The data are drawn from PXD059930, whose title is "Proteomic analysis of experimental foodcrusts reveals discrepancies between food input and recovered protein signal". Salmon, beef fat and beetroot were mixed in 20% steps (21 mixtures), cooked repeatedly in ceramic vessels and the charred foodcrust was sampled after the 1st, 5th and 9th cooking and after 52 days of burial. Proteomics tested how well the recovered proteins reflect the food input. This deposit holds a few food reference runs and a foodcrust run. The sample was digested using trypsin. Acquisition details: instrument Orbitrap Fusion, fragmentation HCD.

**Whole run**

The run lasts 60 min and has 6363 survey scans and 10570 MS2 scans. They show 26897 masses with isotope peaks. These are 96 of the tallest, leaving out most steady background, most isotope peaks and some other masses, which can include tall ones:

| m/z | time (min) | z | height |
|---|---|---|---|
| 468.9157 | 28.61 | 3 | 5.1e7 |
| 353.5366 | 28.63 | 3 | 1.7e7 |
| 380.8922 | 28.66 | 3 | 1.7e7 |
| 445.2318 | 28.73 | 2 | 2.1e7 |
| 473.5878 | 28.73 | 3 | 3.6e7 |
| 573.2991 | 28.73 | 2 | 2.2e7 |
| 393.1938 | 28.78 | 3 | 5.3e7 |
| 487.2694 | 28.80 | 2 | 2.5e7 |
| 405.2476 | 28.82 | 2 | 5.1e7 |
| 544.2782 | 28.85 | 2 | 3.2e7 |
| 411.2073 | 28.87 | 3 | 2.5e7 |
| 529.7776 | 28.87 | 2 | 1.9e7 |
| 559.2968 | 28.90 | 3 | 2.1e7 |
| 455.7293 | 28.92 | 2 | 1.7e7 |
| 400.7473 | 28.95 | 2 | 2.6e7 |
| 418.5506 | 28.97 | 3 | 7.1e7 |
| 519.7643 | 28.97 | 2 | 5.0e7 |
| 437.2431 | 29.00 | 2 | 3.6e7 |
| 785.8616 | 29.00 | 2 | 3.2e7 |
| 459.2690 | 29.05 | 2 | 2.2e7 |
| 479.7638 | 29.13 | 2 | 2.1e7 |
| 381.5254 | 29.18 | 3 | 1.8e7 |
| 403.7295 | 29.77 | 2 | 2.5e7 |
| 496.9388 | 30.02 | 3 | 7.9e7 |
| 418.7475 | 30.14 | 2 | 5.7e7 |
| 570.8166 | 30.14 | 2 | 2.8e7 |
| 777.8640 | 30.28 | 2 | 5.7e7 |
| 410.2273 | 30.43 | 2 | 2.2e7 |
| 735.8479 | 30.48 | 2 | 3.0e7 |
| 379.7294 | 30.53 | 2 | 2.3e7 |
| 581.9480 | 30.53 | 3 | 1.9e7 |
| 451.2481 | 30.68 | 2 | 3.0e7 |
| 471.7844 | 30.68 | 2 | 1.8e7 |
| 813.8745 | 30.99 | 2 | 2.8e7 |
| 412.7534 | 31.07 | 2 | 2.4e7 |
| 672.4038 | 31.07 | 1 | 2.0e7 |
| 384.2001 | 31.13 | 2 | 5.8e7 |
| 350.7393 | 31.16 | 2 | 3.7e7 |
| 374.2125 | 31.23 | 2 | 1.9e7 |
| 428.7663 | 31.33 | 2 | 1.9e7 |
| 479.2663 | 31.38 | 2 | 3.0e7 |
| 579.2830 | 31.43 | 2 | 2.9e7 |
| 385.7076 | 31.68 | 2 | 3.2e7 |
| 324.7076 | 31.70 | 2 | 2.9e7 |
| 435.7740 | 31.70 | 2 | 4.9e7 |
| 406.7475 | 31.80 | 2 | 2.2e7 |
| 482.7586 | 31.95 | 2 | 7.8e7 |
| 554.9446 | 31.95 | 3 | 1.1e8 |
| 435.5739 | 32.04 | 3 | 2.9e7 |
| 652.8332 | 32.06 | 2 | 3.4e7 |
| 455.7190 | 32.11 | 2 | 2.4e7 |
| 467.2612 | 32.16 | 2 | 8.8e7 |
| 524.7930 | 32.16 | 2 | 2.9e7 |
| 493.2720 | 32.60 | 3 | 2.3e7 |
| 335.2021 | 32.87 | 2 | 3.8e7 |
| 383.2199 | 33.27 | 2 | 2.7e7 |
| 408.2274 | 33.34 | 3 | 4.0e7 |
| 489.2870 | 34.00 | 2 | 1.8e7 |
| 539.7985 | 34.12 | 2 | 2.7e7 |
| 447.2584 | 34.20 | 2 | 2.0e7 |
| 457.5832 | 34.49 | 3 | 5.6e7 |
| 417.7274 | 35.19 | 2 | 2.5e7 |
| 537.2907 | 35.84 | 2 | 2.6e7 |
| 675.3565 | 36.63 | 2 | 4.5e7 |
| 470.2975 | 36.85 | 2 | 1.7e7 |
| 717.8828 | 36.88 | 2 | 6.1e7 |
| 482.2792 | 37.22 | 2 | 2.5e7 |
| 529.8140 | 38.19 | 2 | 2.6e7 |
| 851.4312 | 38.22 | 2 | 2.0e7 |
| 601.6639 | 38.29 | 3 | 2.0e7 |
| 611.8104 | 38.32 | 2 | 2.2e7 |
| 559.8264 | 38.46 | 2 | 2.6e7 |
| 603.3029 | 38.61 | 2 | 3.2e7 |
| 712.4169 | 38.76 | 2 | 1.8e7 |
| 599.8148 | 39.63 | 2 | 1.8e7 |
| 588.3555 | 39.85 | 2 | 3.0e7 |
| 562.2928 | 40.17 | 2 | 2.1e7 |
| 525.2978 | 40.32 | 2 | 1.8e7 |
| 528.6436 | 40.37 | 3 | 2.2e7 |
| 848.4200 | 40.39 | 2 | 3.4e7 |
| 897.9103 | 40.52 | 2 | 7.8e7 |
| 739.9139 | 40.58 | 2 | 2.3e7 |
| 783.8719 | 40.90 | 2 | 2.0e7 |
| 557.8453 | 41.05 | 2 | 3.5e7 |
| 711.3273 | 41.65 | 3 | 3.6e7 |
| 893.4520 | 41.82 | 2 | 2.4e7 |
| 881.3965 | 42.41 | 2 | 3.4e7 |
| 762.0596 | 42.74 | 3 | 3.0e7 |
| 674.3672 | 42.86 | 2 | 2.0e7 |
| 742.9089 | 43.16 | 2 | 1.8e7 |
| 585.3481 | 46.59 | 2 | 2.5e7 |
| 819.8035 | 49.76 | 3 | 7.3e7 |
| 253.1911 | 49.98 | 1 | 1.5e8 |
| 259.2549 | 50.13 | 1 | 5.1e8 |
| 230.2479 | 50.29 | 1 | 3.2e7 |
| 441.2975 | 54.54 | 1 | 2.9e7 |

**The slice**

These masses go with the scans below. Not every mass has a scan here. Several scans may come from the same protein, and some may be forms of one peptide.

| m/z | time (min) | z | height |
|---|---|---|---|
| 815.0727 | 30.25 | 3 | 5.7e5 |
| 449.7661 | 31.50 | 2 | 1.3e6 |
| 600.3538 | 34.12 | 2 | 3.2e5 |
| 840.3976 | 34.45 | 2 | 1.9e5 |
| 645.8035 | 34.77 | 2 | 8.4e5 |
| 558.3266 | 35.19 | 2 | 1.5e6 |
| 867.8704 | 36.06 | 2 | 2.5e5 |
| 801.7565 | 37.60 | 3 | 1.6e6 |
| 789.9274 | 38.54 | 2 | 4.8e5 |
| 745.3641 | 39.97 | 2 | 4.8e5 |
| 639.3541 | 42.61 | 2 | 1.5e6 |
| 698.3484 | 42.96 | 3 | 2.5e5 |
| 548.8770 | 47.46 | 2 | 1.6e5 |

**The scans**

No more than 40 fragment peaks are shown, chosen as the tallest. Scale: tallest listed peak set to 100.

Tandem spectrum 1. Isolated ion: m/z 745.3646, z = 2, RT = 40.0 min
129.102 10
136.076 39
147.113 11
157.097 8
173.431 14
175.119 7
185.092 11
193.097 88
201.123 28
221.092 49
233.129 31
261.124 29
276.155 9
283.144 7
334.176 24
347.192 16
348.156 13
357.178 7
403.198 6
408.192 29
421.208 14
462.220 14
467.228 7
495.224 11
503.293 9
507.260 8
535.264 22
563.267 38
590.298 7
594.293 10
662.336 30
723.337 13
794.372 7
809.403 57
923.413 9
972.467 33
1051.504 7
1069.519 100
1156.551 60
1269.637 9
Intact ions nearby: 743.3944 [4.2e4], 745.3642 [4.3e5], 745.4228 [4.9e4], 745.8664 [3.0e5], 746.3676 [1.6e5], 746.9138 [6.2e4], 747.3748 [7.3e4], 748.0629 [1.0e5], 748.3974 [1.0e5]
Possible peptides:
1. GYISPYFVTDAEK (99%)
Fragment matches:
147.113: y1
276.155: y2
347.192: y3
462.220: y4
563.267: y5
662.336: y6
809.403: y7
972.467: y8
1069.519: y9
535.264: y9++
1156.551: y10
1269.637: y11
221.092: b2
334.176: b3
421.208: b4
129.102: y1-H2O
1051.504: y9-H2O
403.198: b4-H2O
193.097: a2
157.097: internal-SP-CO
185.092: internal-SP
201.123: internal-IS
233.129: internal-PY-CO
261.124: internal-PY
348.156: internal-SPY
408.192: internal-PYF
495.224: internal-SPYF
507.260: internal-PYFV
723.337: internal-PYFVTD
136.076: imm. Y

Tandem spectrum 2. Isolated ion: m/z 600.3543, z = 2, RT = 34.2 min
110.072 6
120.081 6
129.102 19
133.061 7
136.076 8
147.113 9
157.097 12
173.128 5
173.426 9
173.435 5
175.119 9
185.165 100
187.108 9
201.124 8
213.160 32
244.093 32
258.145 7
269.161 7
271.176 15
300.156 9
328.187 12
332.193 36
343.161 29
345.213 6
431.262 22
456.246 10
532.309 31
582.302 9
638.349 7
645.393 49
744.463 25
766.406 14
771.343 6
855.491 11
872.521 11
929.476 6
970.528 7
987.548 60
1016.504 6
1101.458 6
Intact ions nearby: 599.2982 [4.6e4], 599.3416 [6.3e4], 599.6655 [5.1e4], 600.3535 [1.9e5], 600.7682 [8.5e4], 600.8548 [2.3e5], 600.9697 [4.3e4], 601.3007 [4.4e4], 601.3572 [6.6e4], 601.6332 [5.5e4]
Possible peptides:
1. LVDQVLTVGQK (99%)
Source protein: Vesicle-fusing ATPase (BVRB_4g096810, A0A0J8B9N7)
Fragment matches:
147.113: y1
332.193: y3
431.262: y4
532.309: y5
645.393: y6
744.463: y7
872.521: y8
987.548: y9
213.160: b2
328.187: b3
456.246: b4
129.102: y1-H2O
258.145: y2-NH3
855.491: y8-NH3
970.528: y9-NH3
185.165: a2
157.097: internal-VG
173.128: internal-TV-CO
201.124: internal-TV
244.093: internal-DQ
343.161: internal-VDQ

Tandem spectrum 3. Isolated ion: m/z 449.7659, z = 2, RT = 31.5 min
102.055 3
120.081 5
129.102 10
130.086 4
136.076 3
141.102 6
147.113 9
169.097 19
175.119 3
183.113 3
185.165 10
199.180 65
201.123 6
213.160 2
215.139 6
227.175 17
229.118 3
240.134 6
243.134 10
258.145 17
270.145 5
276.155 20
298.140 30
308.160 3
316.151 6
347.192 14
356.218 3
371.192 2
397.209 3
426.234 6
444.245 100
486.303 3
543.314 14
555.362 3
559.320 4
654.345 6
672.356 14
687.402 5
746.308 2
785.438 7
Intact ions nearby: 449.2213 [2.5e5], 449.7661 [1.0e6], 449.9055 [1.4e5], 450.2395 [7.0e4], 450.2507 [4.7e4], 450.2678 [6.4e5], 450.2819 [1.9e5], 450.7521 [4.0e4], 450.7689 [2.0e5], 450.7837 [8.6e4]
Possible peptides:
1. LLEVPAEK (99%)
Source protein: Acetyl-CoA C-acetyltransferase (BVRB_9g206140, A0A0J8EH11)
Fragment matches:
147.113: y1
276.155: y2
347.192: y3
444.245: y4
543.314: y5
672.356: y6
785.438: y7
227.175: b2
356.218: b3
129.102: y1-H2O
130.086: y1-NH3
258.145: y2-H2O
426.234: y4-H2O
654.345: y6-H2O
199.180: a2
141.102: internal-PA-CO
169.097: internal-PA
201.123: internal-EV-CO
215.139: internal-LE-CO
229.118: internal-EV
243.134: internal-LE
298.140: internal-PAE
397.209: internal-EVPA
102.055: imm. E

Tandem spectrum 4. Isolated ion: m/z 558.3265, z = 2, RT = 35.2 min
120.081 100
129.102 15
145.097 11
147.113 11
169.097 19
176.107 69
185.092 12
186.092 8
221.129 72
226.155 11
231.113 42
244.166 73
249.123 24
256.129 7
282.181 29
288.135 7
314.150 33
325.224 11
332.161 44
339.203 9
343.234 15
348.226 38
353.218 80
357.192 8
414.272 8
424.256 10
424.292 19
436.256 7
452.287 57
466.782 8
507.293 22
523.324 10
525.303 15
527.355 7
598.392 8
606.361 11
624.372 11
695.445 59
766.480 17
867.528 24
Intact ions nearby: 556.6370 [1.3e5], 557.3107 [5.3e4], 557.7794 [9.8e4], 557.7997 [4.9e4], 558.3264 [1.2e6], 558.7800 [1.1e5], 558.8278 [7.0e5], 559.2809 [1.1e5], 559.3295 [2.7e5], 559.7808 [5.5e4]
Possible peptides:
1. FTTAPALAVPK (99%)
Source protein: Acetyl-CoA C-acetyltransferase (BVRB_9g206140, A0A0J8EH11)
Fragment matches:
147.113: y1
244.166: y2
343.234: y3
414.272: y4
527.355: y5
598.392: y6
695.445: y7
348.226: y7++
766.480: y8
867.528: y9
249.123: b2
129.102: y1-H2O
226.155: y2-H2O
325.224: y3-H2O
231.113: b2-H2O
332.161: b3-H2O
221.129: a2
169.097: internal-AP
282.181: internal-PAL
353.218: internal-APAL
452.287: internal-PALAV
120.081: imm. F

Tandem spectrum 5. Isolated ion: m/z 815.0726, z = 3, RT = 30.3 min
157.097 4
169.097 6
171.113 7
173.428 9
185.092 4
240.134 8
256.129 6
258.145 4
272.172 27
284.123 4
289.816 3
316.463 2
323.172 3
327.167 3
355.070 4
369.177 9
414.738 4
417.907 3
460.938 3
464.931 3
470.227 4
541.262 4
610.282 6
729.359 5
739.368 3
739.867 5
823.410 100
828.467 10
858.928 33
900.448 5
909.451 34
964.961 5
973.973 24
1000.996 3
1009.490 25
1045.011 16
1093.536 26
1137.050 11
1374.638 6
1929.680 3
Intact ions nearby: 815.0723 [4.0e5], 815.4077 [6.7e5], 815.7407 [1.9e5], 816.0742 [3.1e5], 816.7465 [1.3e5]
Possible peptides:
1. AVSPAAETAPASSSSSVDSARLEPR (90%)
Source protein: Ferredoxin--nitrite reductase, chloroplastic (BVRB_4g087070, A0A0J8CM16)
Fragment matches:
272.172: y2
828.467: y7
414.738: y7++
739.368: y14++
823.410: y16++
858.928: y17++
909.451: y18++
973.973: y19++
1009.490: y20++
1045.011: y21++
1093.536: y22++
729.359: y22+++
1137.050: y23++
171.113: b2
258.145: b3
900.448: y18-H2O++
964.961: y19-H2O++
240.134: b3-H2O
157.097: internal-SP-CO
169.097: internal-PA
185.092: internal-SP
256.129: internal-SPA
327.167: internal-SPAA
369.177: internal-PAAE
470.227: internal-PAAET
541.262: internal-PAAETA
739.867: y14++ iso1

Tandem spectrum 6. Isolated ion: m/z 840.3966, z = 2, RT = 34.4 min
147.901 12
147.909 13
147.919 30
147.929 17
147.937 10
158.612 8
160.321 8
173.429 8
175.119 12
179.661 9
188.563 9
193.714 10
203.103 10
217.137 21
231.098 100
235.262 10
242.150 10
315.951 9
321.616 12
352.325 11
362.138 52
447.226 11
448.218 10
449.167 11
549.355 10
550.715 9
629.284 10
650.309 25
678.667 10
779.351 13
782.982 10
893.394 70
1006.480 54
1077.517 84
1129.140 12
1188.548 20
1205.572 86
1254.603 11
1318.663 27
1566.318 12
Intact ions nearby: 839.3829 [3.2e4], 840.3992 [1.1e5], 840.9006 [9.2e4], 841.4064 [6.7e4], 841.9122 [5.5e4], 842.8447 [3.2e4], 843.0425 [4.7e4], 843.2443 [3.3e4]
Possible peptides:
1. TEMIQAINETTSGER (99%)
Source protein: EF-hand domain-containing protein (BVRB_4g091210, A0A0J8CKR1)
Fragment matches:
175.119: y1
448.218: y4
650.309: y6
779.351: y7
893.394: y8
1006.480: y9
1077.517: y10
1205.572: y11
1318.663: y12
231.098: b2
362.138: b3
1188.548: y11-NH3
203.103: a2
242.150: internal-IQ

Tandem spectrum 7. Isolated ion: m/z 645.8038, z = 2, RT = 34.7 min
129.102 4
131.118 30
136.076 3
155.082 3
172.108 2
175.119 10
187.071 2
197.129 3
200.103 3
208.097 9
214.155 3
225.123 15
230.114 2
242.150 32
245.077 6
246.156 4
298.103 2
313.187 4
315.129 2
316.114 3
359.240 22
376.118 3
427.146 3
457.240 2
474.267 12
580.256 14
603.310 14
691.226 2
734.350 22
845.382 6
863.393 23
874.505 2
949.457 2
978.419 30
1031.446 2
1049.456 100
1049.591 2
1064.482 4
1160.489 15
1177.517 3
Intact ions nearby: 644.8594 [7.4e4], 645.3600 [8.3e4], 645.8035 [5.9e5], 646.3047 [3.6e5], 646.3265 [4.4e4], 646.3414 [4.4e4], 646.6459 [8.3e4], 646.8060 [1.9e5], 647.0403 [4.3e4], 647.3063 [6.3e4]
Possible peptides:
1. LQADEMEDLAR (99%)
Source protein: Ferredoxin--nitrite reductase, chloroplastic (BVRB_4g087070, A0A0J8CM16)
Fragment matches:
175.119: y1
246.156: y2
359.240: y3
474.267: y4
603.310: y5
734.350: y6
863.393: y7
978.419: y8
1049.456: y9
1177.517: y10
242.150: b2
313.187: b3
457.240: y4-NH3
845.382: y7-H2O
1031.446: y9-H2O
1160.489: y10-NH3
580.256: y10-H2O++
225.123: b2-NH3
214.155: a2
172.108: internal-QA-CO
187.071: internal-AD
200.103: internal-QA
245.077: internal-DE
298.103: internal-ADE-H2O
315.129: internal-QAD
316.114: internal-ADE
376.118: internal-DEM

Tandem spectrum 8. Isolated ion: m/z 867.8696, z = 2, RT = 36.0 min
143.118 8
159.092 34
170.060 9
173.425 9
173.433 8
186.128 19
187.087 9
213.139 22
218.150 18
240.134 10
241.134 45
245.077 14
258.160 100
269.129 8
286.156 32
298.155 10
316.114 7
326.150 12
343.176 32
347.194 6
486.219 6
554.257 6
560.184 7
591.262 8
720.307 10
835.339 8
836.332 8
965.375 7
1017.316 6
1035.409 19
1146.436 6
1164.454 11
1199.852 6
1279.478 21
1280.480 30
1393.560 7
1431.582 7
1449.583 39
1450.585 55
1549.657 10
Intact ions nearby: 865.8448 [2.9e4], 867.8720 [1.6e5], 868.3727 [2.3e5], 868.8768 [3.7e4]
Possible peptides:
1. WVGIDEAEDEDEEKA (99%)
Source protein: EF-hand domain-containing protein (BVRB_4g091210, A0A0J8CKR1)
Fragment matches:
218.150: y2
347.194: y3
591.262: y5
720.307: y6
835.339: y7
1035.409: y9
1164.454: y10
1279.478: y11
1449.583: y13
286.156: b2
343.176: b3
1146.436: y10-H2O
1431.582: y13-H2O
258.160: a2
245.077: internal-DE
316.114: internal-DEA
159.092: imm. W
1280.480: y11 iso1
1450.585: y13 iso1

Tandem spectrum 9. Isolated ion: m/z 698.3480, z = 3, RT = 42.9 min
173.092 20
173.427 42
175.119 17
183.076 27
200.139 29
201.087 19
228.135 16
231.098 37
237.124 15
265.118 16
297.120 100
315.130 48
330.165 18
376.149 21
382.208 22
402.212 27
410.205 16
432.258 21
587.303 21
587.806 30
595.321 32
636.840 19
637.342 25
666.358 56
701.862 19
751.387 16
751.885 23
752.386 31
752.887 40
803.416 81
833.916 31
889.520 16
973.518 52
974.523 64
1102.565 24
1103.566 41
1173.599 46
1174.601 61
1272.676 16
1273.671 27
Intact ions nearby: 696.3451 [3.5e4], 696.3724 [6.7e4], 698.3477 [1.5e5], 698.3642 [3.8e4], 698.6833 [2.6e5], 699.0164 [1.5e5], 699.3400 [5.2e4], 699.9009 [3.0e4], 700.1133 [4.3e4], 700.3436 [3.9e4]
Possible peptides:
1. EANLYTEVAEGIHAYGVTR (99%)
Source protein: Probable N-acetyl-gamma-glutamyl-phosphate reductase, chloroplastic (BVRB_014940, A0A0J8B4P4)
Fragment matches:
175.119: y1
432.258: y4
595.321: y5
666.358: y6
803.416: y7
402.212: y7++
973.518: y9
1102.565: y10
1173.599: y11
587.303: y11++
1272.676: y12
636.840: y12++
751.885: y14++
201.087: b2
315.130: b3
183.076: b2-H2O
297.120: b3-H2O
410.205: b4-H2O
173.092: a2
200.139: internal-NL-CO
228.135: internal-NL
231.098: internal-TE
237.124: internal-YT-CO
265.118: internal-YT
330.165: internal-TEV
587.806: y11++ iso1
637.342: y12++ iso1
752.386: y14++ iso1
752.887: y14++ iso2
974.523: y9 iso1
1174.601: y11 iso1

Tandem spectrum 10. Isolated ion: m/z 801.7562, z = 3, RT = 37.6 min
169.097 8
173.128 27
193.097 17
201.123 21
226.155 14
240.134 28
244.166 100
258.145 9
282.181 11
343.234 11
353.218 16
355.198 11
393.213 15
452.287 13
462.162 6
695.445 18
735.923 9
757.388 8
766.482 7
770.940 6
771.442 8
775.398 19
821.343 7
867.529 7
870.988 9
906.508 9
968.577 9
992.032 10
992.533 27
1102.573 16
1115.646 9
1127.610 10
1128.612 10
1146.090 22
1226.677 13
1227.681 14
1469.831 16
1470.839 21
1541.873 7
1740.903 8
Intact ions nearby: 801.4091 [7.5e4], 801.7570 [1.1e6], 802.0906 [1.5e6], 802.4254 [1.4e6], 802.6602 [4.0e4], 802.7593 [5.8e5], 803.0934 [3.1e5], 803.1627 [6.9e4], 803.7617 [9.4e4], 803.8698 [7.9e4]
Compared with scan 4, this peptide measures about 1287.61 Da heavier. Shared peaks include scan 4's y2, y3, y7, y8 and y9. Shifted by that mass, divided by the ion's charge: that scan's y7++ to 992.032 (y20++ here).
Possible peptides:
1. ISGYGDAAQAPEKFTTAPALAVPK (99%)
Source protein: Acetyl-CoA C-acetyltransferase (BVRB_9g206140, A0A0J8EH11)
Fragment matches:
244.166: y2
343.234: y3
695.445: y7
766.482: y8
867.529: y9
968.577: y10
1115.646: y11
1469.831: y14
770.940: y15++
992.032: y20++
201.123: b2
258.145: b3
226.155: y2-H2O
240.134: b3-H2O
173.128: a2
169.097: internal-AP
282.181: internal-PAL
353.218: internal-APAL
355.198: internal-PEK
452.287: internal-PALAV
771.442: y15++ iso1
1470.839: y14 iso1

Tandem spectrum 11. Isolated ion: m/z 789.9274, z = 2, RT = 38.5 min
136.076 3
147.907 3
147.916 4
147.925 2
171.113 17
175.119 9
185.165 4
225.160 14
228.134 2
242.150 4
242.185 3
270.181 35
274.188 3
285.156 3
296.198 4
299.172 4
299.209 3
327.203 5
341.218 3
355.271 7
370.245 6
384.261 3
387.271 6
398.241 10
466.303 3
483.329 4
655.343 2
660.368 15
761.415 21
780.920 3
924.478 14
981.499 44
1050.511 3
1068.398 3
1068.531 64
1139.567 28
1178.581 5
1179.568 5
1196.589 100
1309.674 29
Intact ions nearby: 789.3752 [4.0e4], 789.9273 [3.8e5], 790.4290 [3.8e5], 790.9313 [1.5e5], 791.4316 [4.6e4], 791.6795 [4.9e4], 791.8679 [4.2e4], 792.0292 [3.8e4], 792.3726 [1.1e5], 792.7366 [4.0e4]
Possible peptides:
1. IGVLGASGYTGSEIVR (99%)
Source protein: Probable N-acetyl-gamma-glutamyl-phosphate reductase, chloroplastic (BVRB_014940, A0A0J8B4P4)
Fragment matches:
175.119: y1
274.188: y2
387.271: y3
660.368: y6
761.415: y7
924.478: y8
981.499: y9
1068.531: y10
1139.567: y11
1196.589: y12
1309.674: y13
655.343: y13++
171.113: b2
270.181: b3
370.245: y3-NH3
1178.581: y12-H2O
1179.568: y12-NH3
242.185: a3
780.920: precursor-H2O++
242.150: internal-LGA
327.203: internal-GVLG
341.218: internal-VLGA
136.076: imm. Y

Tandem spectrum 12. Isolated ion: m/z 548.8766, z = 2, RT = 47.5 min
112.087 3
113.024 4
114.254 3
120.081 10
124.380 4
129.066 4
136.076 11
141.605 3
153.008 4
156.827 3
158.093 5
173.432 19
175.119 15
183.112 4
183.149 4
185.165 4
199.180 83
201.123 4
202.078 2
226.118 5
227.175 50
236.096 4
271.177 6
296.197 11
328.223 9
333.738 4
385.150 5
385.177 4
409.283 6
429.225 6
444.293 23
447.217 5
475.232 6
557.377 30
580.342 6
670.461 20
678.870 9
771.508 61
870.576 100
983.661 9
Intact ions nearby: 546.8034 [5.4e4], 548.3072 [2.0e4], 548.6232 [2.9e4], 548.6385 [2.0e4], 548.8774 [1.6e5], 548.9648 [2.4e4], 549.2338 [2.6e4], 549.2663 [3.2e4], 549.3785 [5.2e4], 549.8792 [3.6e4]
Possible peptides:
1. IIVTLLGVLR (99%)
Source protein: Acetyl-CoA C-acetyltransferase (BVRB_9g206140, A0A0J8EH11)
Fragment matches:
175.119: y1
444.293: y4
557.377: y5
670.461: y6
771.508: y7
870.576: y8
983.661: y9
227.175: b2
158.093: y1-NH3
271.177: y2-NH3
409.283: b4-H2O
199.180: a2
183.112: internal-VT-H2O
201.123: internal-VT
328.223: internal-TLL
112.087: imm. R-NH3

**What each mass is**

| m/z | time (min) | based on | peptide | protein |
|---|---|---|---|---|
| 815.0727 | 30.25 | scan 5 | AVSPAAETAPASSSSSVDSARLEPR | Ferredoxin--nitrite reductase, chloroplastic (A0A0J8CM16) |
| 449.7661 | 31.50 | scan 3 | LLEVPAEK | Acetyl-CoA C-acetyltransferase (A0A0J8EH11) |
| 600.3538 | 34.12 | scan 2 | LVDQVLTVGQK | Vesicle-fusing ATPase (A0A0J8B9N7) |
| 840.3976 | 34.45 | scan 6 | TEMIQAINETTSGER | EF-hand domain-containing protein (A0A0J8CKR1) |
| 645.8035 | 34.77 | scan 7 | LQADEMEDLAR | Ferredoxin--nitrite reductase, chloroplastic (A0A0J8CM16) |
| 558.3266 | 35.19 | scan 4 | FTTAPALAVPK | Acetyl-CoA C-acetyltransferase (A0A0J8EH11) |
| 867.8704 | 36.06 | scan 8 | WVGIDEAEDEDEEKA | EF-hand domain-containing protein (A0A0J8CKR1) |
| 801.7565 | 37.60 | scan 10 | ISGYGDAAQAPEKFTTAPALAVPK | Acetyl-CoA C-acetyltransferase (A0A0J8EH11) |
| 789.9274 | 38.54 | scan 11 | IGVLGASGYTGSEIVR | Probable N-acetyl-gamma-glutamyl-phosphate reductase, chloroplastic (A0A0J8B4P4) |
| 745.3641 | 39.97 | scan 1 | GYISPYFVTDAEK | - |
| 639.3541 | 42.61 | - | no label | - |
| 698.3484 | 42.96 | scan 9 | EANLYTEVAEGIHAYGVTR | Probable N-acetyl-gamma-glutamyl-phosphate reductase, chloroplastic (A0A0J8B4P4) |
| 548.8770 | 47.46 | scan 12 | IIVTLLGVLR | Acetyl-CoA C-acetyltransferase (A0A0J8EH11) |

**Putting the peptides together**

- Scans 3, 4, 10 and 12: 4 peptides of Acetyl-CoA C-acetyltransferase (BVRB_9g206140, A0A0J8EH11). These scans cover residues 288-311, 342-349 and 370-379 of its 405 residues.
- Scans 5 and 7: 2 peptides of Ferredoxin--nitrite reductase, chloroplastic (BVRB_4g087070, A0A0J8CM16). These scans cover residues 41-65 and 415-425 of its 601 residues.
- Scans 6 and 8: 2 peptides of EF-hand domain-containing protein (BVRB_4g091210, A0A0J8CKR1). These scans cover residues 169-183 and 216-230 of its 230 residues.
- Scans 9 and 11: 2 peptides of Probable N-acetyl-gamma-glutamyl-phosphate reductase, chloroplastic (BVRB_014940, A0A0J8B4P4). These scans cover residues 56-71 and 240-258 of its 396 residues.